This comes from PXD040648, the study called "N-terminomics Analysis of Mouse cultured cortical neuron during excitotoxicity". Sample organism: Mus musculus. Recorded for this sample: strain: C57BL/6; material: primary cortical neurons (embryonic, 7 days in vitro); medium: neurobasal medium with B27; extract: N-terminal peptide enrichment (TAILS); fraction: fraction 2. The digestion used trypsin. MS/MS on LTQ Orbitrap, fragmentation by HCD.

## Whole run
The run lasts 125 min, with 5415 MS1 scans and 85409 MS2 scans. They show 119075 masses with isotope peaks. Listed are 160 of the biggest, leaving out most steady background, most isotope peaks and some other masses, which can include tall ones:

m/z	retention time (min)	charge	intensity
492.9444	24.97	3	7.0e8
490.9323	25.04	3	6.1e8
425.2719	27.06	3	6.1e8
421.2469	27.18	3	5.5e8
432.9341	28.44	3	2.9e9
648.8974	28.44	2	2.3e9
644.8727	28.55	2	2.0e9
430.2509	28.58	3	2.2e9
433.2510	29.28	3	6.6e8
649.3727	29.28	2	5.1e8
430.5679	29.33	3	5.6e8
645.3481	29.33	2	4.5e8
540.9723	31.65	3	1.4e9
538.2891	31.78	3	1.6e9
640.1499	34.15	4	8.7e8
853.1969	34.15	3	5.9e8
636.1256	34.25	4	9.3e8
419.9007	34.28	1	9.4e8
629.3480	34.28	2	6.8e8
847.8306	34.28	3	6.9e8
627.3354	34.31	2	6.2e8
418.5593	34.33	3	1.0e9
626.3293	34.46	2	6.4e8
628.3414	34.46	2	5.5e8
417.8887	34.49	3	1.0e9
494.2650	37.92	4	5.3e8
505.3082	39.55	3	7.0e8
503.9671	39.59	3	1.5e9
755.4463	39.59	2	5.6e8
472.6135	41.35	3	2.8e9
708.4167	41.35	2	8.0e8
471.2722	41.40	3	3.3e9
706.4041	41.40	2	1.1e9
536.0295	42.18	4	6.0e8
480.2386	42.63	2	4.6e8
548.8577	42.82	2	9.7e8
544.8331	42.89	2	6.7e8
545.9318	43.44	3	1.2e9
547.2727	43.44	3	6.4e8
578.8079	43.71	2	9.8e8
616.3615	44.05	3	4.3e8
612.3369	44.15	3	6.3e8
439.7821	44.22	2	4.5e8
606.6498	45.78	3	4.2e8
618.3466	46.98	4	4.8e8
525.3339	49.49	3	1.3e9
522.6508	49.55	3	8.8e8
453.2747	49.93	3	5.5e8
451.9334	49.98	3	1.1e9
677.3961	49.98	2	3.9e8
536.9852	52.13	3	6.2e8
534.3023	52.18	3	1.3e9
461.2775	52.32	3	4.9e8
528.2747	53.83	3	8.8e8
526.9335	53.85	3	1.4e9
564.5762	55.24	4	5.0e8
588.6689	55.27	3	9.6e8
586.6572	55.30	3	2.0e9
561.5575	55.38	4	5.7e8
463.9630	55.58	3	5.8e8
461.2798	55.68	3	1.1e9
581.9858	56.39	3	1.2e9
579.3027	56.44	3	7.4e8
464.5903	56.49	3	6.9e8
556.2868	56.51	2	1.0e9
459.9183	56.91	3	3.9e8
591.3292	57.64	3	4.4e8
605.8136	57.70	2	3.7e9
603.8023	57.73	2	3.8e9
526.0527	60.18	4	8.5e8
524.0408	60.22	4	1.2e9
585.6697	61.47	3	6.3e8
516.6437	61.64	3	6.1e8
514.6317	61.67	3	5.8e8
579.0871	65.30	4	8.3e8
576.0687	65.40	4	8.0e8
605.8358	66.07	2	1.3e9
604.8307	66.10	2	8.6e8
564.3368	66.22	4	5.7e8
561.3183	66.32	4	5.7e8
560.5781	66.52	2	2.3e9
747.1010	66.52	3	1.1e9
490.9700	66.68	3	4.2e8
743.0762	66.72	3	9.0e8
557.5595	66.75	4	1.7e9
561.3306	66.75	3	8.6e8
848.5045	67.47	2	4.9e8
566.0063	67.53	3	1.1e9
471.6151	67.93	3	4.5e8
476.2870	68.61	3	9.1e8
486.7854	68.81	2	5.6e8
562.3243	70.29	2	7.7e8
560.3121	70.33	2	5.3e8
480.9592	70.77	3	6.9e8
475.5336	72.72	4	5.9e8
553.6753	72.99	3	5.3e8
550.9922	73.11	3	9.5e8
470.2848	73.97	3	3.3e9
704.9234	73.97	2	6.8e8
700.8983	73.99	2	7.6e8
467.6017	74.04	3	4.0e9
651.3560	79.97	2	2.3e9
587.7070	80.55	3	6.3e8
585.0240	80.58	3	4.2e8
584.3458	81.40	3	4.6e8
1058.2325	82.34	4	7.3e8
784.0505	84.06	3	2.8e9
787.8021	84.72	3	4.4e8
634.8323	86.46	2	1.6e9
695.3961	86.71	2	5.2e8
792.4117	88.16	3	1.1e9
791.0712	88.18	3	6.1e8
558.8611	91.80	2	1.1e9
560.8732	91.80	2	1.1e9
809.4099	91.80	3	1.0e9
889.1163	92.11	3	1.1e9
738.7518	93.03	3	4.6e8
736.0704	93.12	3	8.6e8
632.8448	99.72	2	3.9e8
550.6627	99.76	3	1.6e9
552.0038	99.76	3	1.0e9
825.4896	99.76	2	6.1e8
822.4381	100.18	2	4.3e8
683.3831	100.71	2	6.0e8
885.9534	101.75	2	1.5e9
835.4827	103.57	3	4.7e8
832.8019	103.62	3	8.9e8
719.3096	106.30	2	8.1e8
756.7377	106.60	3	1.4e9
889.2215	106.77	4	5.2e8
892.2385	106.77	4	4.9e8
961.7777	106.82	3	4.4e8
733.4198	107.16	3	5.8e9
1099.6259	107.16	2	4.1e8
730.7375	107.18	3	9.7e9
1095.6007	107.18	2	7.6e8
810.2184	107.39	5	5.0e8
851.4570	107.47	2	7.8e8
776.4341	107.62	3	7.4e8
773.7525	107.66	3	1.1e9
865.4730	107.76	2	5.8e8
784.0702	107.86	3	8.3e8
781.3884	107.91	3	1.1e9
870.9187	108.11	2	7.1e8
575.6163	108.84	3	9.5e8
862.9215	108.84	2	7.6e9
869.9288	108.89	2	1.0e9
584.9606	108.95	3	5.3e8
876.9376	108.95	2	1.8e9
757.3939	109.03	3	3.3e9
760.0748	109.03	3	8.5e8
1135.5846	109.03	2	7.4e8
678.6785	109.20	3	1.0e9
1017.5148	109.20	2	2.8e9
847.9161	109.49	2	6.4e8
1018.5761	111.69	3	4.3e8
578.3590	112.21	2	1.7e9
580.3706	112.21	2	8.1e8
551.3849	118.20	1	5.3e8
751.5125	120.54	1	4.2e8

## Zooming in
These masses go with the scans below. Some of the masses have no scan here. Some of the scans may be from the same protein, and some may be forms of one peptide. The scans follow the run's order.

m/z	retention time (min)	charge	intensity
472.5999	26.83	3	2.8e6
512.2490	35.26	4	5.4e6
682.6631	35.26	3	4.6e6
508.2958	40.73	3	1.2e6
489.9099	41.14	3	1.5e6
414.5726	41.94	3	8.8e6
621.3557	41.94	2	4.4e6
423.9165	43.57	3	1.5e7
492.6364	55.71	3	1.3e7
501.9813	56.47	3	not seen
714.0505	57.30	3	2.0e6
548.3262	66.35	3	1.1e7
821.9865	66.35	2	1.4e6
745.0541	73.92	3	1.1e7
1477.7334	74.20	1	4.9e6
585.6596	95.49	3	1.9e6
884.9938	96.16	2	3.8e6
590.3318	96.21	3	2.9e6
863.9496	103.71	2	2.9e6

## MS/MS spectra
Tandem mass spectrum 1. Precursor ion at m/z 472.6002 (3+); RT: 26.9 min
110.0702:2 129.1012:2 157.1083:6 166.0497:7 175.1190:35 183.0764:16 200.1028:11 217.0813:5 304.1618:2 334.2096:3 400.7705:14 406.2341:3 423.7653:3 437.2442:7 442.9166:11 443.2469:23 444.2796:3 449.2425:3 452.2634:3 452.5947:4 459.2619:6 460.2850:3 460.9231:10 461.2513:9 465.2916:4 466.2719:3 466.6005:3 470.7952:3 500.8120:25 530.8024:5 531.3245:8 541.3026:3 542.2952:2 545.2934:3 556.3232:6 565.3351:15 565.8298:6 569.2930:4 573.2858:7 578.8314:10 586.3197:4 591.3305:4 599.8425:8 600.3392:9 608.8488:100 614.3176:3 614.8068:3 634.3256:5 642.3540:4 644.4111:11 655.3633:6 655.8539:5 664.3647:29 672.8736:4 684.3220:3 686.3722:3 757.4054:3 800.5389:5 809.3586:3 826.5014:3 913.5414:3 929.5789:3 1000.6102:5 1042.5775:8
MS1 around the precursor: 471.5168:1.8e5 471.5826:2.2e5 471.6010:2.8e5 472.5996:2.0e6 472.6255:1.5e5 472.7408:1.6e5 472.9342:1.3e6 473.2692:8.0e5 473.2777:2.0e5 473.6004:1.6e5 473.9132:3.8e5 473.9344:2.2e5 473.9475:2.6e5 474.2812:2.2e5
Top candidate: AQSEAEK[Dimethyl]LAK[Dimethyl]ER
Conf.: 90%
Protein: Moesin (Msn, P26041)
Peak annotations:
- y1-H2O, 157.1083
- y1, 175.1190
- b2-NH3, 183.0764
- b2, 200.1028
- internal-SE, 217.0813
- y2, 304.1618
- y6²⁺, 400.7705
- y10³⁺, 406.2341
- y3, 460.2850
- y7²⁺, 465.2916
- prec-H2O³⁺, 466.6005
- y8²⁺, 500.8120
- y4, 531.3245
- y9-H2O²⁺, 556.3232
- y9²⁺, 565.3351
- y10-H2O²⁺, 599.8425
- y10-NH3²⁺, 600.3392
- y10²⁺, 608.8488
- y5, 644.4111
- y11-NH3²⁺, 664.3647
- y11²⁺, 672.8736
- y6, 800.5389
- y7, 929.5789
- y8, 1000.6102

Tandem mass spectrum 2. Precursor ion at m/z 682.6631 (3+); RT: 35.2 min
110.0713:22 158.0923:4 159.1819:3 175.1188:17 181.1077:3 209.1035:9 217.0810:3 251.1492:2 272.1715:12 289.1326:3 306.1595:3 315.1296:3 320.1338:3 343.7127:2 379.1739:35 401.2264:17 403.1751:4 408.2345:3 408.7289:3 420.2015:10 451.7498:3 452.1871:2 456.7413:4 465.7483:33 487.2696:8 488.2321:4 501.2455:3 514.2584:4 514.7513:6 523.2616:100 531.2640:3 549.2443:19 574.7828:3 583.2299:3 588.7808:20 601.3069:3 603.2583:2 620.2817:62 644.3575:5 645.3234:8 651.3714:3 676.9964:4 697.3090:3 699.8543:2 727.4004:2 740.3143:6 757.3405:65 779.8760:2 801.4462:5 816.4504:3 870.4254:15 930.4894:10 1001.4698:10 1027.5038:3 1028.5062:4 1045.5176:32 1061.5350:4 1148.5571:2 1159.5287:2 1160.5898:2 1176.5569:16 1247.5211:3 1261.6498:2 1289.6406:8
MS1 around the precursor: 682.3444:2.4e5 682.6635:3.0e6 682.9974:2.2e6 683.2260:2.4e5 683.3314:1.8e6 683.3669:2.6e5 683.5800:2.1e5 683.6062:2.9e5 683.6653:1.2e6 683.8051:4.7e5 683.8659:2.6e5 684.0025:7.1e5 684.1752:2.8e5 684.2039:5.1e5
Top candidate: DESK[Dimethyl]K[Dimethyl]TANDMIHAENMR
Conf.: 85%
Also possible: something unlisted - 15%
Protein: Moesin (Msn, P26041)
Peak annotations:
- immonium H, 110.0713
- y1-NH3, 158.0923
- y1, 175.1188
- internal-HA-CO, 181.1077
- internal-HA, 209.1035
- a2, 217.0810
- internal-IH, 251.1492
- y2-NH3, 289.1326
- y2, 306.1595
- internal-AEN, 315.1296
- y6²⁺, 379.1739
- y3-NH3, 403.1751
- b7²⁺, 408.7289
- y3, 420.2015
- internal-HAEN, 452.1871
- b8-H2O²⁺, 456.7413
- b8²⁺, 465.7483
- b4, 488.2321
- b9-H2O²⁺, 514.2584
- b9-NH3²⁺, 514.7513
- b9²⁺, 523.2616
- y4, 549.2443
- b10²⁺, 588.7808
- y15³⁺, 601.3069
- y5-NH3, 603.2583
- y5, 620.2817
- b5, 644.3575
- b11²⁺, 645.3234
- b6-H2O, 727.4004
- y6-NH3, 740.3143
- y6, 757.3405
- y13²⁺, 779.8760
- b7, 816.4504
- y7, 870.4254
- b8, 930.4894
- y8, 1001.4698
- b9-H2O, 1027.5038
- b9-H2O isotope, 1028.5062
- b9, 1045.5176
- a10, 1148.5571
- b10-NH3, 1159.5287
- b10, 1176.5569
- a11, 1261.6498
- b11, 1289.6406

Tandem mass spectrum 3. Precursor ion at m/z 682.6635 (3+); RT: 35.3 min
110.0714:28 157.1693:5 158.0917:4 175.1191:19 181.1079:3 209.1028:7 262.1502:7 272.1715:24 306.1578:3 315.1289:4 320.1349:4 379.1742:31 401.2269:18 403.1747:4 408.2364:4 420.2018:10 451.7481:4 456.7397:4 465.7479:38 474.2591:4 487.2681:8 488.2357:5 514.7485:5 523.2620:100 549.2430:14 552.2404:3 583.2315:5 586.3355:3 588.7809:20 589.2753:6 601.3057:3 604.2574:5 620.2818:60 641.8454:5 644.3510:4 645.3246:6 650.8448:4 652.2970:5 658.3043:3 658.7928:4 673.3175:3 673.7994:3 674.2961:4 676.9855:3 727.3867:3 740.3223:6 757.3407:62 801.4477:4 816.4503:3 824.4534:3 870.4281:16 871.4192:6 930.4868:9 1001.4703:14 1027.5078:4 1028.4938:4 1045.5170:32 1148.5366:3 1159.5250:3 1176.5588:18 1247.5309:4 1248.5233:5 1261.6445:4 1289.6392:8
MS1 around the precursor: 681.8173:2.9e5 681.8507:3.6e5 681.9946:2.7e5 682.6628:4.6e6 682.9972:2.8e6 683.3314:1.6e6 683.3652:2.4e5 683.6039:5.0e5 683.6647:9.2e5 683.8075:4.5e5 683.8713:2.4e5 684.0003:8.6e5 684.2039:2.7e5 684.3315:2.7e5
Same precursor as scan 2 and at about the same time. Recurring here: that scan's y3, y4, y5, y6, y6²⁺, y7, y8 and y15³⁺.
Top candidate: DESK[Dimethyl]K[Dimethyl]TANDMIHAENMR
Conf.: 85%
Also possible: something unlisted - 15%
Protein: Moesin (Msn, P26041)
Peak annotations:
- immonium H, 110.0714
- y1-NH3, 158.0917
- y1, 175.1191
- internal-HA-CO, 181.1079
- internal-HA, 209.1028
- y2, 306.1578
- internal-AEN, 315.1289
- y6²⁺, 379.1742
- y3-NH3, 403.1747
- y3, 420.2018
- b8-H2O²⁺, 456.7397
- b8²⁺, 465.7479
- b4, 488.2357
- b9-NH3²⁺, 514.7485
- b9²⁺, 523.2620
- y4, 549.2430
- b10²⁺, 588.7809
- y15³⁺, 601.3057
- y5, 620.2818
- b11²⁺, 645.3246
- prec-NH3³⁺, 676.9855
- y6, 757.3407
- b7, 816.4503
- y7, 870.4281
- b8, 930.4868
- y8, 1001.4703
- b9-H2O, 1027.5078
- b9-NH3, 1028.4938
- b9, 1045.5170
- b10-NH3, 1159.5250
- b10, 1176.5588
- a11, 1261.6445
- b11, 1289.6392

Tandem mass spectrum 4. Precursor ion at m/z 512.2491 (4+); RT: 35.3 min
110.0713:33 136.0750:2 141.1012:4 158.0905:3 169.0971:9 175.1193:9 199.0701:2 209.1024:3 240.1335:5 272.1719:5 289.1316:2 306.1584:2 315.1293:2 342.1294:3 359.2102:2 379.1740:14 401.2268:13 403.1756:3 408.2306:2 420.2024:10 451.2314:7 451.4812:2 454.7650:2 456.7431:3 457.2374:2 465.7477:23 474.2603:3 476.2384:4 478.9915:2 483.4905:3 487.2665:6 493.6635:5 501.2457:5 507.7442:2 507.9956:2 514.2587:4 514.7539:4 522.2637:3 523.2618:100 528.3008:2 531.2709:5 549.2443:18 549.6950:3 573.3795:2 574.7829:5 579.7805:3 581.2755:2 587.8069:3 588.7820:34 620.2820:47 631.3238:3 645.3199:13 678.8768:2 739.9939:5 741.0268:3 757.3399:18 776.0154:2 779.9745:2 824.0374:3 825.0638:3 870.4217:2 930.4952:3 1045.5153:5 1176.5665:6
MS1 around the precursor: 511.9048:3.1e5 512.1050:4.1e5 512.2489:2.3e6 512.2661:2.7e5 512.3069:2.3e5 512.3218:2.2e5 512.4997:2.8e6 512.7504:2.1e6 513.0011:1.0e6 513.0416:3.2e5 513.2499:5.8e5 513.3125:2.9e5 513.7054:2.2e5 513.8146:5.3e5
The same neutral mass as scan 2, at another charge and at about the same time. Shared peaks include that scan's y1, y2, y3, y4, y5, y6, y6²⁺ and y7.
Top candidate: DESK[Dimethyl]K[Dimethyl]TANDMIHAENMR
Conf.: 60%
Also possible: something unlisted - 40%
Protein: Moesin (Msn, P26041), if the peptide is right
Peak annotations:
- immonium H, 110.0713
- y1-NH3, 158.0905
- y1, 175.1193
- internal-HA, 209.1024
- y2-NH3, 289.1316
- y2, 306.1584
- internal-AEN, 315.1293
- y6²⁺, 379.1740
- y3-NH3, 403.1756
- y3, 420.2024
- y15⁴⁺, 451.2314
- y15⁴⁺ isotope, 451.4812
- b8-H2O²⁺, 456.7431
- b8-NH3²⁺, 457.2374
- b8²⁺, 465.7477
- b12³⁺, 476.2384
- y16⁴⁺, 483.4905
- prec-H2O⁴⁺, 507.7442
- prec-NH3⁴⁺, 507.9956
- b9-H2O²⁺, 514.2587
- b9-NH3²⁺, 514.7539
- b9²⁺, 523.2618
- y4, 549.2443
- b10-H2O²⁺, 579.7805
- b10²⁺, 588.7820
- y5, 620.2820
- b11²⁺, 645.3199
- y6, 757.3399
- y7, 870.4217
- b8, 930.4952
- b9, 1045.5153
- b10, 1176.5665

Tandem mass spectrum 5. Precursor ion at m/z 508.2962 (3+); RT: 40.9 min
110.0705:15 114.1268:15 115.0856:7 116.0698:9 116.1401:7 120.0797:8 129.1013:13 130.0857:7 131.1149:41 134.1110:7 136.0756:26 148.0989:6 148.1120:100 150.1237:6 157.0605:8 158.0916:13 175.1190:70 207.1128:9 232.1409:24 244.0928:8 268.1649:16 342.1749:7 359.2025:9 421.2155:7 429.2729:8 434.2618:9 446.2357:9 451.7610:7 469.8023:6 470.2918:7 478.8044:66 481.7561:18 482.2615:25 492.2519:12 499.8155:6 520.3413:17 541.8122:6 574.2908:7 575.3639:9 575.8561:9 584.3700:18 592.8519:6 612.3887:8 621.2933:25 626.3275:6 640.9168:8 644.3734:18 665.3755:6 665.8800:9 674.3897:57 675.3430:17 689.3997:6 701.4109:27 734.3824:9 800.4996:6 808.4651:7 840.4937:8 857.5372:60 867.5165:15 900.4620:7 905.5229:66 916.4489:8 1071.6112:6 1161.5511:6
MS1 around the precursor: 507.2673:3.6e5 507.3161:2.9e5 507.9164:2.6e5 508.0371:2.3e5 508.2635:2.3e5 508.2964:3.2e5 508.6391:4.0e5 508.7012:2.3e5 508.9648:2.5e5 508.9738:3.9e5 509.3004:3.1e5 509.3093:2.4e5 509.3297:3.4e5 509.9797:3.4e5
Top candidate: [Dimethyl]-FYLDVK[Dimethyl]QNAK[Dimethyl]GR
Conf.: 90%
Protein: Transcriptional regulator protein Pur-beta (Purb, O35295) (or a close relative)
Peak annotations:
- immonium F, 120.0797
- immonium Y, 136.0756
- a1, 148.1120
- y1-NH3, 158.0916
- y1, 175.1190
- y2, 232.1409
- y7²⁺, 429.2729
- y8-NH3²⁺, 470.2918
- y8²⁺, 478.8044
- y10²⁺, 592.8519
- y11-H2O²⁺, 665.3755
- b11-H2O²⁺, 665.8800
- y11²⁺, 674.3897
- y6, 701.4109
- y7-NH3, 840.4937
- y7, 857.5372
- y9, 1071.6112

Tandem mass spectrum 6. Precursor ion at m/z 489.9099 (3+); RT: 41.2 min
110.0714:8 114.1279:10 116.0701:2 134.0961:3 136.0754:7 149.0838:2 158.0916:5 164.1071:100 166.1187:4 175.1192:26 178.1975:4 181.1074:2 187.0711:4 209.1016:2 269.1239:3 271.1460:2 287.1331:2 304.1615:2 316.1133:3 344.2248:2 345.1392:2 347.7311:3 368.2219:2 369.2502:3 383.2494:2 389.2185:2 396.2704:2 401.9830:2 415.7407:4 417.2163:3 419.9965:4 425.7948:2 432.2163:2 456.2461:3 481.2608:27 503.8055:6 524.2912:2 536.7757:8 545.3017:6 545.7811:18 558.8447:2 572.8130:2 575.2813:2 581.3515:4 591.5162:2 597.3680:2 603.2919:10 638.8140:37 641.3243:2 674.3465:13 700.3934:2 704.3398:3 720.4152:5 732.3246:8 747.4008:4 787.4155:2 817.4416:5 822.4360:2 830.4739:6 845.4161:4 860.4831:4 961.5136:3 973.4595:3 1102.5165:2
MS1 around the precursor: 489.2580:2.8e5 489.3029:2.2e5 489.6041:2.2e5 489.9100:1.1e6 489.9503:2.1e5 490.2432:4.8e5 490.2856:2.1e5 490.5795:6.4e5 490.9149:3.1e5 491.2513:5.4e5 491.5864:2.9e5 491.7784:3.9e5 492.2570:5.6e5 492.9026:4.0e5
Top candidate: [Dimethyl]-YADEMK[Dimethyl]EIQER
Conf.: 90%
Protein: Transcriptional regulator protein Pur-beta (Purb, O35295)
Peak annotations:
- immonium Y, 136.0754
- y1-NH3, 158.0916
- a1, 164.1071
- y1, 175.1192
- internal-AD, 187.0711
- y2-NH3, 287.1331
- y2, 304.1615
- internal-ADE, 316.1133
- y6²⁺, 415.7407
- internal-EMK[Dimethyl], 417.2163
- y3, 432.2163
- y7²⁺, 481.2608
- y8-H2O²⁺, 536.7757
- y4, 545.3017
- y8²⁺, 545.7811
- y9²⁺, 603.2919
- y10²⁺, 638.8140
- y5, 674.3465
- y6, 830.4739
- y7, 961.5136

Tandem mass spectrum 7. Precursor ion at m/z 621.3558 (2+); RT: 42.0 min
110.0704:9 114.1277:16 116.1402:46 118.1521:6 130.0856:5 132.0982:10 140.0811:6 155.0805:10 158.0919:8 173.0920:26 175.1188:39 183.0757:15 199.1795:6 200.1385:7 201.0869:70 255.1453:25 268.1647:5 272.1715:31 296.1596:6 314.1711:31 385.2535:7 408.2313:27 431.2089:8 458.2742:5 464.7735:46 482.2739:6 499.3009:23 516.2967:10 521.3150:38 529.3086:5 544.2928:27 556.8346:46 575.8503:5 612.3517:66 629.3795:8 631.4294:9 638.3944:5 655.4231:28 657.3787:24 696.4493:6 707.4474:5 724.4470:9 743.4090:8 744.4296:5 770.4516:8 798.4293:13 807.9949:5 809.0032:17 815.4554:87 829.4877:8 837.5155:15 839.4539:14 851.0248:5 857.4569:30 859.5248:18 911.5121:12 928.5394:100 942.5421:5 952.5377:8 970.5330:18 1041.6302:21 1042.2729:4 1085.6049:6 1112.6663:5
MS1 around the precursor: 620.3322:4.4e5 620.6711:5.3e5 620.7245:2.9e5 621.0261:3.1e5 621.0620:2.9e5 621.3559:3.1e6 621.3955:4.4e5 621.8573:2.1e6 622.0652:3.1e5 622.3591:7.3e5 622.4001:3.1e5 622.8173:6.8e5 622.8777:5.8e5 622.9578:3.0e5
Top candidate: EAIIC[Carbamidomethyl]K[Dimethyl]NIPR
Conf.: 90%
Protein: Isocitrate dehydrogenase [NADP] cytoplasmic (Idh1, O88844)
Peak annotations:
- y1-NH3, 158.0919
- a2, 173.0920
- y1, 175.1188
- b2-H2O, 183.0757
- b2, 201.0869
- y2-NH3, 255.1453
- y2, 272.1715
- b3-H2O, 296.1596
- b3, 314.1711
- y3, 385.2535
- y6²⁺, 408.2313
- internal-C[Carbamidomethyl]K[Dimethyl]N, 431.2089
- y7²⁺, 464.7735
- y4-NH3, 482.2739
- y4, 499.3009
- y8²⁺, 521.3150
- internal-IC[Carbamidomethyl]K[Dimethyl]N, 544.2928
- y9²⁺, 556.8346
- prec-H2O²⁺, 612.3517
- y5-NH3, 638.3944
- y5, 655.4231
- b6, 743.4090
- y6-NH3, 798.4293
- y6, 815.4554
- b7, 857.4569
- y7-NH3, 911.5121
- y7, 928.5394
- a8, 942.5421
- b8, 970.5330
- y8, 1041.6302
- y9, 1112.6663

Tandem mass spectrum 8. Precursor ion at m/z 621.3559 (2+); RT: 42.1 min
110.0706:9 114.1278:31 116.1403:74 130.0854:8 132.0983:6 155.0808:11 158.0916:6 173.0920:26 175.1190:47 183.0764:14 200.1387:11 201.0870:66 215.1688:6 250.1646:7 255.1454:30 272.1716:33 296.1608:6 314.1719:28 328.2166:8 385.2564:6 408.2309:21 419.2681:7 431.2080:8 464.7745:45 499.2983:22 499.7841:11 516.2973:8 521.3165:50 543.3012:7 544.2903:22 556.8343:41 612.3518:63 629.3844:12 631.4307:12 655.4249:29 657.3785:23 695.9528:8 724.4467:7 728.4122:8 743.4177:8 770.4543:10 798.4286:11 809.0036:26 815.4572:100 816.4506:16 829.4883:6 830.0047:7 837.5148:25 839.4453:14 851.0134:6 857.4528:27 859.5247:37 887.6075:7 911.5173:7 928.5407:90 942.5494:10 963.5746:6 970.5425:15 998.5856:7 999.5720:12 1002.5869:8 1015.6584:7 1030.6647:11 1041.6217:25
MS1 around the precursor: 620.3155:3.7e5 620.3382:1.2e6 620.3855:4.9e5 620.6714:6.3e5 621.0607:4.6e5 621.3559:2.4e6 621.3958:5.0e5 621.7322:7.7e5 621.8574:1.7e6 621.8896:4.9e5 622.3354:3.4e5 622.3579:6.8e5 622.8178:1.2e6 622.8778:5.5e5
The same precursor as scan 7 and at about the same time. The peaks in common include that scan's y5, y6, y6²⁺, y7, y7²⁺, y8, y8²⁺ and y9²⁺.
Top candidate: EAIIC[Carbamidomethyl]K[Dimethyl]NIPR
Conf.: 90%
Protein: Isocitrate dehydrogenase [NADP] cytoplasmic (Idh1, O88844)
Peak annotations:
- y1-NH3, 158.0916
- a2, 173.0920
- y1, 175.1190
- b2-H2O, 183.0764
- b2, 201.0870
- y2-NH3, 255.1454
- y2, 272.1716
- b3-H2O, 296.1608
- b3, 314.1719
- y5²⁺, 328.2166
- y3, 385.2564
- y6²⁺, 408.2309
- internal-C[Carbamidomethyl]K[Dimethyl]N, 431.2080
- y7²⁺, 464.7745
- y4, 499.2983
- y8²⁺, 521.3165
- internal-IC[Carbamidomethyl]K[Dimethyl]N, 544.2903
- y9²⁺, 556.8343
- prec-H2O²⁺, 612.3518
- y5, 655.4249
- b6, 743.4177
- y6-NH3, 798.4286
- y6, 815.4572
- b7-H2O, 839.4453
- b7, 857.4528
- y7-NH3, 911.5173
- y7, 928.5407
- a8, 942.5494
- b8, 970.5425
- y8, 1041.6217

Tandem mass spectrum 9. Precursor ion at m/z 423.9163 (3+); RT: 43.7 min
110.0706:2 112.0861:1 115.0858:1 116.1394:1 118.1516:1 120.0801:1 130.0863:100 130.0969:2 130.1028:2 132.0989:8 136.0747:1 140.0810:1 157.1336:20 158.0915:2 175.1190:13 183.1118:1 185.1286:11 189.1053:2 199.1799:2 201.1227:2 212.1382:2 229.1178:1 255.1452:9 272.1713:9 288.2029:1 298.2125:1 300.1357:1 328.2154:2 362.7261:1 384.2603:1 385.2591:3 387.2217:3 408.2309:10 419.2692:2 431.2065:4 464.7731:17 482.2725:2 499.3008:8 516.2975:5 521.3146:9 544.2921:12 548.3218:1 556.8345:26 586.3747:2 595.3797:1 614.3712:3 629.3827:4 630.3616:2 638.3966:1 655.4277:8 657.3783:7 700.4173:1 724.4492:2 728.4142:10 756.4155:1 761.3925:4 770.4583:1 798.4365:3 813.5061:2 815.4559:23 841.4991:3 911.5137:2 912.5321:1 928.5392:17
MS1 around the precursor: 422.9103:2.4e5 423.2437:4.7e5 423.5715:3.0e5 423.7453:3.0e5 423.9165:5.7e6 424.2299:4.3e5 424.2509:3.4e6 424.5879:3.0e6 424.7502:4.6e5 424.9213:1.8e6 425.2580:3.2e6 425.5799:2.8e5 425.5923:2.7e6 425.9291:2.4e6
Against scan 8, the neutral mass is about 28.03 Da heavier. Shared peaks include that scan's y5, y5²⁺, y6, y6²⁺, y7, y7²⁺, y8²⁺ and y9²⁺. Moved by the same mass: that scan's b2 to 229.1178.
Top candidate: [Dimethyl]-EAIIC[Carbamidomethyl]K[Dimethyl]NIPR
Conf.: 90%
Protein: Isocitrate dehydrogenase [NADP] cytoplasmic (Idh1, O88844)
Peak annotations:
- immonium R-NH3, 112.0861
- a1, 130.0863
- internal-AI-CO, 157.1336
- y1-NH3, 158.0915
- y1, 175.1190
- internal-AI, 185.1286
- a2, 201.1227
- b2, 229.1178
- y2-NH3, 255.1452
- y2, 272.1713
- internal-AII, 298.2125
- y5²⁺, 328.2154
- internal-K[Dimethyl]NI, 384.2603
- y3, 385.2591
- y6²⁺, 408.2309
- internal-C[Carbamidomethyl]K[Dimethyl]N, 431.2065
- y7²⁺, 464.7731
- y4-NH3, 482.2725
- y4, 499.3008
- y8²⁺, 521.3146
- internal-IC[Carbamidomethyl]K[Dimethyl]N, 544.2921
- y9²⁺, 556.8345
- y5-NH3, 638.3966
- y5, 655.4277
- y6-NH3, 798.4365
- y6, 815.4559
- y7-NH3, 911.5137
- y7, 928.5392

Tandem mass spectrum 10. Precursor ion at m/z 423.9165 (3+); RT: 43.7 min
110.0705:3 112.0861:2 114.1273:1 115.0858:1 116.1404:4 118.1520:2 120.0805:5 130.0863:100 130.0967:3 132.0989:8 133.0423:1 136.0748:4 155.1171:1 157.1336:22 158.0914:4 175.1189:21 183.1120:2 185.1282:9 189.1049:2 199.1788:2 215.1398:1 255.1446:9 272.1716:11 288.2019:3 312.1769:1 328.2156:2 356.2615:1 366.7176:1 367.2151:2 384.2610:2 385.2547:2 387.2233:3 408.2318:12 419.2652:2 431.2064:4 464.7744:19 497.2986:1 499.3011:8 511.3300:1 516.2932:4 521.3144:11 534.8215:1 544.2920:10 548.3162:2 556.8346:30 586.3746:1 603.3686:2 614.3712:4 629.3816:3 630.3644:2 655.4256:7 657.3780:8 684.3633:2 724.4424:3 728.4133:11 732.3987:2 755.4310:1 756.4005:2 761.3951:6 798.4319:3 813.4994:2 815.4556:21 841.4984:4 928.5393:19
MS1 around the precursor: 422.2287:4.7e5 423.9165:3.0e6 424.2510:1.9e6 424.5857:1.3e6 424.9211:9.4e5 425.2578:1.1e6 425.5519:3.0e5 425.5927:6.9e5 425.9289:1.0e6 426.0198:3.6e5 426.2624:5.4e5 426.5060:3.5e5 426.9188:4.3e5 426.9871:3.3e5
Same precursor as scan 9 and at about the same time. Recurring here: that scan's y5, y5²⁺, y6, y6²⁺, y7, y7²⁺, y8²⁺ and y9²⁺.
Top candidate: [Dimethyl]-EAIIC[Carbamidomethyl]K[Dimethyl]NIPR
Conf.: 90%
Protein: Isocitrate dehydrogenase [NADP] cytoplasmic (Idh1, O88844)
Peak annotations:
- immonium R-NH3, 112.0861
- a1, 130.0863
- immonium C(cam), 133.0423
- internal-AI-CO, 157.1336
- y1-NH3, 158.0914
- y1, 175.1189
- internal-AI, 185.1282
- y2-NH3, 255.1446
- y2, 272.1716
- y5²⁺, 328.2156
- internal-K[Dimethyl]NI, 384.2610
- y3, 385.2547
- y6²⁺, 408.2318
- internal-C[Carbamidomethyl]K[Dimethyl]N, 431.2064
- y7²⁺, 464.7744
- y4, 499.3011
- y8²⁺, 521.3144
- internal-IC[Carbamidomethyl]K[Dimethyl]N, 544.2920
- b9²⁺, 548.3162
- y9²⁺, 556.8346
- y5, 655.4256
- y6-NH3, 798.4319
- y6, 815.4556
- y7, 928.5393

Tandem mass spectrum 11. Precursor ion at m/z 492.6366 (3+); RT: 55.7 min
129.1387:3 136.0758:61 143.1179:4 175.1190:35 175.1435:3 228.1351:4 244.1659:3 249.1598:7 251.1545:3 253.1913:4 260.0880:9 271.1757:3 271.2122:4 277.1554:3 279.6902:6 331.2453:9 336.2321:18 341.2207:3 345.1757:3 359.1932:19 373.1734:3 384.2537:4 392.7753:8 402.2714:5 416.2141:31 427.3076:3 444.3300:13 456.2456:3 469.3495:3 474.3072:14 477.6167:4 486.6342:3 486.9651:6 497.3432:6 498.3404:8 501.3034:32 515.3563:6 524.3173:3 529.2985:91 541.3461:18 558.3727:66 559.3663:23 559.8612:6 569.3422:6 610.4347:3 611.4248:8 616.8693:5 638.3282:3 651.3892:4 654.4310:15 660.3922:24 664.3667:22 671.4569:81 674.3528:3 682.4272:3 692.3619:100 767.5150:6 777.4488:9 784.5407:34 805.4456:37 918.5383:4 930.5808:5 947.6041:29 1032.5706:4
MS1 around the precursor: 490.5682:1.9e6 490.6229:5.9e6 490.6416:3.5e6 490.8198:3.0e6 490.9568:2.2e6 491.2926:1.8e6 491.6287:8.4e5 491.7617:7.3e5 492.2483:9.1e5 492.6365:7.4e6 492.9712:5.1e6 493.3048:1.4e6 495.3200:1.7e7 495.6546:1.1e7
Top candidate: K[Dimethyl]SDGIYIINLK[Dimethyl]R
Conf.: 85%
Also possible: something unlisted - 15%
Protein: Small ribosomal subunit protein uS2 (Rpsa, P14206)
Peak annotations:
- a1, 129.1387
- immonium Y, 136.0758
- y1, 175.1190
- internal-IN, 228.1351
- b2, 244.1659
- internal-IY-CO, 249.1598
- internal-SDG, 260.0880
- y4-NH3²⁺, 271.1757
- internal-IY, 277.1554
- y4²⁺, 279.6902
- y2, 331.2453
- y5²⁺, 336.2321
- internal-IIN, 341.2207
- b3, 359.1932
- internal-SDGI, 373.1734
- y6²⁺, 392.7753
- b4, 416.2141
- y3-NH3, 427.3076
- y3, 444.3300
- y7²⁺, 474.3072
- prec-H2O³⁺, 486.6342
- prec-NH3³⁺, 486.9651
- internal-INLK[Dimethyl], 497.3432
- a5, 501.3034
- b5, 529.2985
- y4-NH3, 541.3461
- y4, 558.3727
- y10²⁺, 616.8693
- b11²⁺, 651.3892
- y5-NH3, 654.4310
- y11²⁺, 660.3922
- a6, 664.3667
- y5, 671.4569
- b6-H2O, 674.3528
- b6, 692.3619
- y6-NH3, 767.5150
- a7, 777.4488
- y6, 784.5407
- b7, 805.4456
- b8, 918.5383
- y7-NH3, 930.5808
- y7, 947.6041
- b9, 1032.5706

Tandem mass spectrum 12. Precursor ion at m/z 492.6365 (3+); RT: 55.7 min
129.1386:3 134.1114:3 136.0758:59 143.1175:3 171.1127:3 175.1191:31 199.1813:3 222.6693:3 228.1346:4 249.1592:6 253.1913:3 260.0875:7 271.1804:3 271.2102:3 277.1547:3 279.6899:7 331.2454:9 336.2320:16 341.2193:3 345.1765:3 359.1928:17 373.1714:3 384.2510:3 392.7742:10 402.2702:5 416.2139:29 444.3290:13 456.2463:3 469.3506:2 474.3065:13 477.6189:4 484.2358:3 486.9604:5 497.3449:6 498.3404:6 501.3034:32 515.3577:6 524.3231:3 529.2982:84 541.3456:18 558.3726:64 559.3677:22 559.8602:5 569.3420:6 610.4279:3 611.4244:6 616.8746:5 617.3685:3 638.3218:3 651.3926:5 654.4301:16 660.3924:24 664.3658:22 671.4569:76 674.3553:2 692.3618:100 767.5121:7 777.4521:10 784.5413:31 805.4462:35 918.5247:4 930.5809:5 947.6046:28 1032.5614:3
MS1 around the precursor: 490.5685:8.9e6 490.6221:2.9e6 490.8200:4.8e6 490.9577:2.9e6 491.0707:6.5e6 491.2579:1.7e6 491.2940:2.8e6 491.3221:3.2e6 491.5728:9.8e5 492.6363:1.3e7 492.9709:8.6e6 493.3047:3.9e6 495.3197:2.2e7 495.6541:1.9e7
Same precursor as scan 11 and at about the same time. The peaks in common include scan 11's y5, y5²⁺, y6, y6²⁺, y7, y7²⁺, y10²⁺ and y11²⁺.
Top candidate: K[Dimethyl]SDGIYIINLK[Dimethyl]R
Conf.: 90%
Protein: Small ribosomal subunit protein uS2 (Rpsa, P14206)
Peak annotations:
- a1, 129.1386
- immonium Y, 136.0758
- internal-GI-CO, 143.1175
- internal-GI, 171.1127
- y1, 175.1191
- y3²⁺, 222.6693
- internal-IN, 228.1346
- internal-IY-CO, 249.1592
- internal-SDG, 260.0875
- internal-IY, 277.1547
- y4²⁺, 279.6899
- y2, 331.2454
- y5²⁺, 336.2320
- internal-IIN, 341.2193
- b3, 359.1928
- internal-SDGI, 373.1714
- y6²⁺, 392.7742
- b4, 416.2139
- y3, 444.3290
- y7²⁺, 474.3065
- prec-NH3³⁺, 486.9604
- internal-INLK[Dimethyl], 497.3449
- a5, 501.3034
- b5, 529.2982
- y4-NH3, 541.3456
- y4, 558.3726
- y10²⁺, 616.8746
- b11²⁺, 651.3926
- y5-NH3, 654.4301
- y11²⁺, 660.3924
- a6, 664.3658
- y5, 671.4569
- b6-H2O, 674.3553
- b6, 692.3618
- y6-NH3, 767.5121
- a7, 777.4521
- y6, 784.5413
- b7, 805.4462
- b8, 918.5247
- y7-NH3, 930.5809
- y7, 947.6046

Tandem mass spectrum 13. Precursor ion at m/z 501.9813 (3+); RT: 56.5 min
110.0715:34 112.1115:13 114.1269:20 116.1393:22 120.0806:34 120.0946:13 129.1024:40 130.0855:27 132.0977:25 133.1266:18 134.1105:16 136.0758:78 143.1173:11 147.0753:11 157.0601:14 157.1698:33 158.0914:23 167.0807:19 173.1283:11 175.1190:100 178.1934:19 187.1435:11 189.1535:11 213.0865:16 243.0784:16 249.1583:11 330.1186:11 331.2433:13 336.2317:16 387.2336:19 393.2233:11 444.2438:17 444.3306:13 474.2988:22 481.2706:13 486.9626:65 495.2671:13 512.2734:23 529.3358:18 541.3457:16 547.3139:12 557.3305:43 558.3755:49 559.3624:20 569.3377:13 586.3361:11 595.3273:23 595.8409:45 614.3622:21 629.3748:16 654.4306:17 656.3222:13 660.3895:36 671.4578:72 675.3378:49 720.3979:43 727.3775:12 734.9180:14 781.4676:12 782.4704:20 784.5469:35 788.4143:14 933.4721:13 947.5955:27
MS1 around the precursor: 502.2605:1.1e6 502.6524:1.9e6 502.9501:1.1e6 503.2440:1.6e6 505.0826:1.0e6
Relative to scan 11, this peptide measures about 28.03 Da heavier. The peaks in common include scan 11's y3, y4, y5, y5²⁺, y6, y7, y7²⁺ and y11²⁺. Shifted by that mass: that scan's b4 to 444.2438, b5 to 557.3305, b6 to 720.3979.
Top candidate: [Dimethyl]-K[Dimethyl]SDGIYIINLK[Dimethyl]R
Conf.: 90%
Protein: Small ribosomal subunit protein uS2 (Rpsa, P14206)
Peak annotations:
- immonium Y, 136.0758
- a1, 157.1698
- y1-NH3, 158.0914
- y1, 175.1190
- y2, 331.2433
- y5²⁺, 336.2317
- b4, 444.2438
- y3, 444.3306
- y7²⁺, 474.2988
- a5, 529.3358
- y4-NH3, 541.3457
- b5, 557.3305
- y4, 558.3755
- y9²⁺, 559.3624
- y5-NH3, 654.4306
- y11²⁺, 660.3895
- y5, 671.4578
- b6, 720.3979
- y6, 784.5469
- y7, 947.5955

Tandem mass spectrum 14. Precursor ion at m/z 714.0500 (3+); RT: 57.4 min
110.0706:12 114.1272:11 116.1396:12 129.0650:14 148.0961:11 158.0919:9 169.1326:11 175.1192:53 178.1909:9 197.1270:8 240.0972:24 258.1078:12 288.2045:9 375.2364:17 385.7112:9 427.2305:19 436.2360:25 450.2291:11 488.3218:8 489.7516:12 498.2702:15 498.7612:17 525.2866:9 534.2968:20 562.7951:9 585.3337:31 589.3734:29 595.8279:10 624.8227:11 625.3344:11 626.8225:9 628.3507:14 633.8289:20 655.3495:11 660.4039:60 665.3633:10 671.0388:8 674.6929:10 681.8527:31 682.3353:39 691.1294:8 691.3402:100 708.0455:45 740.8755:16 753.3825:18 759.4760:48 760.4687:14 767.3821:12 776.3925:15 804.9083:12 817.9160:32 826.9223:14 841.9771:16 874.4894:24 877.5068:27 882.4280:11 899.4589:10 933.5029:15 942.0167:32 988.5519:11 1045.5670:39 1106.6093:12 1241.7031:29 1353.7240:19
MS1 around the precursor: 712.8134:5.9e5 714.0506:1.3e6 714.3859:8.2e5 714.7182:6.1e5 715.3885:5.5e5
Top candidate: EQEAK[Dimethyl]REPVGNDVATILSR
Conf.: 85%
Also possible: something unlisted - 15%
Protein: Actin-binding protein WASF3 (Wasf3, Q8VHI6)
Peak annotations:
- y1-NH3, 158.0919
- internal-PV-CO, 169.1326
- y1, 175.1192
- internal-PV, 197.1270
- b2-H2O, 240.0972
- b2, 258.1078
- y3, 375.2364
- b6²⁺, 385.7112
- b7²⁺, 450.2291
- y4, 488.3218
- b8-H2O²⁺, 489.7516
- b8²⁺, 498.7612
- y16³⁺, 585.3337
- y5, 589.3734
- b11-H2O²⁺, 624.8227
- y17³⁺, 628.3507
- b11²⁺, 633.8289
- y6, 660.4039
- y18³⁺, 671.0388
- b12-H2O²⁺, 682.3353
- b12²⁺, 691.3402
- prec-H2O³⁺, 708.0455
- b13²⁺, 740.8755
- b6-NH3, 753.3825
- y7, 759.4760
- b14-H2O²⁺, 767.3821
- b14²⁺, 776.3925
- b15-H2O²⁺, 817.9160
- b15²⁺, 826.9223
- y15²⁺, 841.9771
- y8, 874.4894
- y16²⁺, 877.5068
- b7-NH3, 882.4280
- b7, 899.4589
- y17-NH3²⁺, 933.5029
- y17²⁺, 942.0167
- y9, 988.5519
- y10, 1045.5670
- y12, 1241.7031
- y13-NH3, 1353.7240

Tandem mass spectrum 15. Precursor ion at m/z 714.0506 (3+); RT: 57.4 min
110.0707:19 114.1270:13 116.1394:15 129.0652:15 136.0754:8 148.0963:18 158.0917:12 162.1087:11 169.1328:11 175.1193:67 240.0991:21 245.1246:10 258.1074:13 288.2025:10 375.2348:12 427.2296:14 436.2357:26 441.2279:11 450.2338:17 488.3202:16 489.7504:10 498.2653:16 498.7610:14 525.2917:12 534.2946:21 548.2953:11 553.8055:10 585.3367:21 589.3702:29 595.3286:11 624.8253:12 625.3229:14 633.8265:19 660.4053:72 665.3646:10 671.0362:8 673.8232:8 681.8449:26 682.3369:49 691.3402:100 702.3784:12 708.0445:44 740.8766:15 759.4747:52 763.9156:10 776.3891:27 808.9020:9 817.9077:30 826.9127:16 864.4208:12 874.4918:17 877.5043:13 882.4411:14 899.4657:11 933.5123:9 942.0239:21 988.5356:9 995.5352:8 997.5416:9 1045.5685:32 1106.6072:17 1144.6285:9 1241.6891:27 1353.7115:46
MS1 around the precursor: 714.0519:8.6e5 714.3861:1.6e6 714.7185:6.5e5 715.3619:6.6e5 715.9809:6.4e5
Same precursor as scan 14 and at about the same time. Recurring here: scan 14's y8, y9, y10, y12, y16²⁺, y16³⁺, y17²⁺ and y18³⁺.
Top candidate: EQEAK[Dimethyl]REPVGNDVATILSR
Conf.: 85%
Also possible: something unlisted - 15%
Protein: Actin-binding protein WASF3 (Wasf3, Q8VHI6)
Peak annotations:
- y1-NH3, 158.0917
- y1, 175.1193
- b2-H2O, 240.0991
- y2-NH3, 245.1246
- b2, 258.1074
- y3, 375.2348
- b7-H2O²⁺, 441.2279
- b7²⁺, 450.2338
- y4, 488.3202
- b8-H2O²⁺, 489.7504
- b8²⁺, 498.7610
- b9²⁺, 548.2953
- y16³⁺, 585.3367
- y5, 589.3702
- b11-H2O²⁺, 624.8253
- b11-NH3²⁺, 625.3229
- b11²⁺, 633.8265
- y6, 660.4053
- y18³⁺, 671.0362
- b12-H2O²⁺, 682.3369
- b12²⁺, 691.3402
- prec-H2O³⁺, 708.0445
- b13²⁺, 740.8766
- y7, 759.4747
- y14²⁺, 763.9156
- b14²⁺, 776.3891
- b15-H2O²⁺, 817.9077
- b15²⁺, 826.9127
- y8, 874.4918
- y16²⁺, 877.5043
- b7-NH3, 882.4411
- b7, 899.4657
- y17-NH3²⁺, 933.5123
- y17²⁺, 942.0239
- y9, 988.5356
- y18-NH3²⁺, 997.5416
- y10, 1045.5685
- y11, 1144.6285
- y12, 1241.6891
- y13-NH3, 1353.7115

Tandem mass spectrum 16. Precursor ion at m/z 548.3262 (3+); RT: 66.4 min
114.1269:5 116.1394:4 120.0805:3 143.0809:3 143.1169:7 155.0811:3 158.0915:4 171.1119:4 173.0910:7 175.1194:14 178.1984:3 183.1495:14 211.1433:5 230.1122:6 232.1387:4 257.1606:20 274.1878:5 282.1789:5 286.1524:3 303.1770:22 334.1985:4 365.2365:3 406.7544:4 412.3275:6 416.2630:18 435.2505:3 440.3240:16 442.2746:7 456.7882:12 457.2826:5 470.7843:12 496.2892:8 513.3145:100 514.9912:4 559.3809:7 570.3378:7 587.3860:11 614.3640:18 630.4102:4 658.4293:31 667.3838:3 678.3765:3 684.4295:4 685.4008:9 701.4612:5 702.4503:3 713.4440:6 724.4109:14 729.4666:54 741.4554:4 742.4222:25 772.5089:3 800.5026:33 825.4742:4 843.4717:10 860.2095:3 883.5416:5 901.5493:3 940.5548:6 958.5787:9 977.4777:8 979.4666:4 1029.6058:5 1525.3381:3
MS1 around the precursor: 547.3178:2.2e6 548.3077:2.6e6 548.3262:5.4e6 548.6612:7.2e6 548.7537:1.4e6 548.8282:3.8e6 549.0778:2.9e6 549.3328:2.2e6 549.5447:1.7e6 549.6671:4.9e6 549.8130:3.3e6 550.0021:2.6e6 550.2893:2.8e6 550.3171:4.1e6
Top candidate: AVLK[Dimethyl]FAAATGATPIAGR
Conf.: 85%
Also possible: something unlisted - 15%
Protein: Small ribosomal subunit protein uS2 (Rpsa, P14206)
Peak annotations:
- immonium F, 120.0805
- internal-AA, 143.0809
- a2, 143.1169
- internal-AT-H2O, 155.0811
- y1-NH3, 158.0915
- b2, 171.1119
- internal-AT, 173.0910
- y1, 175.1194
- internal-PI-CO, 183.1495
- internal-PI, 211.1433
- internal-ATG, 230.1122
- y2, 232.1387
- y5²⁺, 257.1606
- internal-PIA, 282.1789
- y3-NH3, 286.1524
- y3, 303.1770
- y7-H2O²⁺, 334.1985
- b7²⁺, 365.2365
- a4, 412.3275
- y4, 416.2630
- b4, 440.3240
- b9-H2O²⁺, 442.2746
- b10-H2O²⁺, 470.7843
- y5-NH3, 496.2892
- y5, 513.3145
- b5, 587.3860
- y6, 614.3640
- b6, 658.4293
- y7-H2O, 667.3838
- y7, 685.4008
- y8-H2O, 724.4109
- b7, 729.4666
- y8, 742.4222
- a8, 772.5089
- b8, 800.5026
- y9, 843.4717
- b9-H2O, 883.5416
- b9, 901.5493
- b10-H2O, 940.5548
- b10, 958.5787
- b11, 1029.6058

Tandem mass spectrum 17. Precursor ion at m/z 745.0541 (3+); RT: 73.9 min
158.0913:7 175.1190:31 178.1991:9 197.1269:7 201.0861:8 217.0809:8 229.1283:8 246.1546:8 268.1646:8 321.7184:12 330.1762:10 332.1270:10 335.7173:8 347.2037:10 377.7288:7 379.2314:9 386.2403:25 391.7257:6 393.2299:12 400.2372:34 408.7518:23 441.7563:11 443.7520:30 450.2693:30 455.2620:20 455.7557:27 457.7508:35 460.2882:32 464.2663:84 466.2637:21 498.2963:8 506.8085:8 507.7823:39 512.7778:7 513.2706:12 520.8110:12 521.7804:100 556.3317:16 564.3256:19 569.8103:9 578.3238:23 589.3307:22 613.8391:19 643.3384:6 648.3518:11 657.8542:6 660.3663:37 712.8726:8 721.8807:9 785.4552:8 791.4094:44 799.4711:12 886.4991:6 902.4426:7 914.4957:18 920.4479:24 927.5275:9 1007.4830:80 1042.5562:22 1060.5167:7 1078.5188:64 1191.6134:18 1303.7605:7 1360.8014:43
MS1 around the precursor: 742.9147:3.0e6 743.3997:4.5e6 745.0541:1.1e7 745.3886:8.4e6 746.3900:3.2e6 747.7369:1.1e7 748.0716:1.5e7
Top candidate: DQK[Dimethyl]K[Dimethyl]TQEQLASEMAELTAR
Conf.: 85%
Also possible: something unlisted - 15%
Protein: Moesin (Msn, P26041)
Peak annotations:
- y1-NH3, 158.0913
- y1, 175.1190
- internal-AE, 201.0861
- internal-SE, 217.0809
- y2-NH3, 229.1283
- y2, 246.1546
- y3-NH3, 330.1762
- internal-EMA, 332.1270
- y3, 347.2037
- internal-K[Dimethyl]TQ, 386.2403
- b6²⁺, 393.2299
- b7²⁺, 457.7508
- y4, 460.2882
- b8-H2O²⁺, 512.7778
- b8-NH3²⁺, 513.2706
- b8²⁺, 521.7804
- b9-NH3²⁺, 569.8103
- b9²⁺, 578.3238
- y5, 589.3307
- b10²⁺, 613.8391
- y6-NH3, 643.3384
- b11-H2O²⁺, 648.3518
- y6, 660.3663
- b12-H2O²⁺, 712.8726
- b12²⁺, 721.8807
- b6, 785.4552
- y7, 791.4094
- a7, 886.4991
- y8-H2O, 902.4426
- b7, 914.4957
- y8, 920.4479
- y9, 1007.4830
- b8, 1042.5562
- y10-H2O, 1060.5167
- y10, 1078.5188
- y11, 1191.6134

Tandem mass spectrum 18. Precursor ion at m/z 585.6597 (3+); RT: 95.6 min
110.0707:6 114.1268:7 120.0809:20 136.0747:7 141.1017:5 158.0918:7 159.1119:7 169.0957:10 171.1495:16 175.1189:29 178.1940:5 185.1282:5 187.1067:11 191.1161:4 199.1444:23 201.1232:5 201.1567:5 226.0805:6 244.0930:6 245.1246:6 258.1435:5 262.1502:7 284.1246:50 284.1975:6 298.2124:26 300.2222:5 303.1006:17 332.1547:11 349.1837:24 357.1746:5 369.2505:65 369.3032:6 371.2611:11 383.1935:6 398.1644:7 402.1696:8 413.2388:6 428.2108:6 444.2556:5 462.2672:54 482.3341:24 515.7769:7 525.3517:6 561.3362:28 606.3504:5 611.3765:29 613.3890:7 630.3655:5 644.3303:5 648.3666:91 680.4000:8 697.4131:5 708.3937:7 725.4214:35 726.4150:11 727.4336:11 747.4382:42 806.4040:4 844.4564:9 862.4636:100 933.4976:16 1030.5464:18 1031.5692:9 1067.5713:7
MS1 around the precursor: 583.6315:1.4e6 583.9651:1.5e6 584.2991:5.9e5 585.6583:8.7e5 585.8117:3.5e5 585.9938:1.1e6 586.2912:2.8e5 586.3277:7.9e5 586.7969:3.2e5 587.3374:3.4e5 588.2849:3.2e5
Top candidate: unassigned

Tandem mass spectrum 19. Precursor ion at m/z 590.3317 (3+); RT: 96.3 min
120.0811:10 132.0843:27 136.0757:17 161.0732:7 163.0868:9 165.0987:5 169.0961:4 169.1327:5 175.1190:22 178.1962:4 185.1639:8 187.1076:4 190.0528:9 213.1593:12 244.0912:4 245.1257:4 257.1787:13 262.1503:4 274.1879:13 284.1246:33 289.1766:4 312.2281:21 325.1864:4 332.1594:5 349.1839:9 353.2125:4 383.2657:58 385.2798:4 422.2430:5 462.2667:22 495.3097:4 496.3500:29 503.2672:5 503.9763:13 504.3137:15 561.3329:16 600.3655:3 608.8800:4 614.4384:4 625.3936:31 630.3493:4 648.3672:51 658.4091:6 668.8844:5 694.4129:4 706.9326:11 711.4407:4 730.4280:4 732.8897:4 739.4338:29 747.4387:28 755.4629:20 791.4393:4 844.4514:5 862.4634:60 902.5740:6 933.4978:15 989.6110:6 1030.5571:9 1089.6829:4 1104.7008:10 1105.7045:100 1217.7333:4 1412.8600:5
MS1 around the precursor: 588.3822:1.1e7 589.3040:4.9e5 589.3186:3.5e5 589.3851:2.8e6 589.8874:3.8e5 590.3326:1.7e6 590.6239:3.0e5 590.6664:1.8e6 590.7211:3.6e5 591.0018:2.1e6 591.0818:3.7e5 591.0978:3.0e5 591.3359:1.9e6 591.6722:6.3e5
Top candidate: [Dimethyl]-AIVAIENPADVSVISSR
Conf.: 90%
Protein: Small ribosomal subunit protein uS2 (Rpsa, P14206)
Peak annotations:
- internal-PA, 169.0961
- y1, 175.1190
- a2, 185.1639
- internal-VS, 187.1076
- b2, 213.1593
- internal-EN, 244.0912
- y2-NH3, 245.1257
- y2, 262.1503
- internal-PAD, 284.1246
- b3, 312.2281
- y3-NH3, 332.1594
- y3, 349.1839
- b4, 383.2657
- y4, 462.2667
- b5, 496.3500
- y5, 561.3329
- b6, 625.3936
- y6-H2O, 630.3493
- y6, 648.3672
- a7, 711.4407
- b7, 739.4338
- y7, 747.4387
- y8-H2O, 844.4514
- y8, 862.4634
- y9, 933.4978
- y10, 1030.5571

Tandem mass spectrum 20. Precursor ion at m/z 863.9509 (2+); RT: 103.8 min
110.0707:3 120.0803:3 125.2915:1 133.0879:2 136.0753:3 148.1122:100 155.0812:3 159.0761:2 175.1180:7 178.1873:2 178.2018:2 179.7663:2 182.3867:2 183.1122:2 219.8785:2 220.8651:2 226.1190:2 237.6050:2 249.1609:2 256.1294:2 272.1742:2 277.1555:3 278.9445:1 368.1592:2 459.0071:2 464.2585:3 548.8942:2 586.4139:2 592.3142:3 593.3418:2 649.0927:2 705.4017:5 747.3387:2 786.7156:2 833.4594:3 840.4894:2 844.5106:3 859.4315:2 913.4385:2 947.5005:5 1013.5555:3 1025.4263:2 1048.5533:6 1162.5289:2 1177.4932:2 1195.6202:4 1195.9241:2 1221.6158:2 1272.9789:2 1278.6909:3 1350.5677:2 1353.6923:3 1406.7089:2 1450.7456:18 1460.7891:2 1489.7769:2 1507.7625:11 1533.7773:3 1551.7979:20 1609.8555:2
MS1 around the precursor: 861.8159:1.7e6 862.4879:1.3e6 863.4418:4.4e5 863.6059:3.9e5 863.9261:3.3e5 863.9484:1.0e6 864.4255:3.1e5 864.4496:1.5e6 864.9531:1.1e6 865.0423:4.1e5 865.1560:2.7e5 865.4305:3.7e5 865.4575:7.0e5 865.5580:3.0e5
Top candidate: [Dimethyl]-FTPGTFTNQIQAAFR
Conf.: 90%
Protein: Small ribosomal subunit protein uS2 (Rpsa, P14206)
Peak annotations:
- immonium F, 120.0803
- a1, 148.1122
- internal-PG, 155.0812
- internal-GT, 159.0761
- y1, 175.1180
- a2, 249.1609
- internal-TPG, 256.1294
- b2, 277.1555
- y4, 464.2585
- y5, 592.3142
- y6, 705.4017
- y7, 833.4594
- y8, 947.5005
- y9, 1048.5533
- y10, 1195.6202
- y12, 1353.6923
- y13, 1450.7456
- y14-H2O, 1533.7773
- y14, 1551.7979

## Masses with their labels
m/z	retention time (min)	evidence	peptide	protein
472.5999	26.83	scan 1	AQSEAEK[Dimethyl]LAK[Dimethyl]ER	Msn
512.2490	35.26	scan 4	DESK[Dimethyl]K[Dimethyl]TANDMIHAENMR (uncertain)	Msn, if the peptide is right
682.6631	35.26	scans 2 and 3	DESK[Dimethyl]K[Dimethyl]TANDMIHAENMR	Msn
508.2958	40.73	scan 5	[Dimethyl]-FYLDVK[Dimethyl]QNAK[Dimethyl]GR	Purb (or a close relative)
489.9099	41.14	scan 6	[Dimethyl]-YADEMK[Dimethyl]EIQER	Purb
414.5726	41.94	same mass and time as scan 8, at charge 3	EAIIC[Carbamidomethyl]K[Dimethyl]NIPR	Idh1
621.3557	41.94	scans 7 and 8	EAIIC[Carbamidomethyl]K[Dimethyl]NIPR	Idh1
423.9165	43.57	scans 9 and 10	[Dimethyl]-EAIIC[Carbamidomethyl]K[Dimethyl]NIPR	Idh1
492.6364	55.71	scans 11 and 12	K[Dimethyl]SDGIYIINLK[Dimethyl]R	Rpsa
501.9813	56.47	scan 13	[Dimethyl]-K[Dimethyl]SDGIYIINLK[Dimethyl]R	Rpsa
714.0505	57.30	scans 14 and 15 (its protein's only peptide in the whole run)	EQEAK[Dimethyl]REPVGNDVATILSR	Wasf3 (rests on one peptide)
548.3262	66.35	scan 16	AVLK[Dimethyl]FAAATGATPIAGR	Rpsa
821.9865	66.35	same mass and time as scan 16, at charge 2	AVLK[Dimethyl]FAAATGATPIAGR	Rpsa
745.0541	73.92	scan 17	DQK[Dimethyl]K[Dimethyl]TQEQLASEMAELTAR	Msn
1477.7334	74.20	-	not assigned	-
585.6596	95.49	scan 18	not assigned	-
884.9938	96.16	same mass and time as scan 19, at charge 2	[Dimethyl]-AIVAIENPADVSVISSR	Rpsa
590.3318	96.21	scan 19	[Dimethyl]-AIVAIENPADVSVISSR	Rpsa
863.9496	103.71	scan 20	[Dimethyl]-FTPGTFTNQIQAAFR	Rpsa

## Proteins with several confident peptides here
- Scans 1, 2, 3 and 17: 3 peptides of Moesin (Msn, P26041). These scans cover residues 382-393, 409-427 and 534-550 of its 577 residues. Scan 4 may belong here too.
- Scans 5 and 6: 2 peptides of Transcriptional regulator protein Pur-beta (Purb, O35295). These scans cover residues 58-69 and 287-297 of its 324 residues. 1 of the peptides could also come from a close relative.
- Scans 11, 12, 13, 16, 19 and 20: 4 peptides of Small ribosomal subunit protein uS2 (Rpsa, P14206). These scans cover residues 42-53, 64-80 and 86-117 of its 295 residues.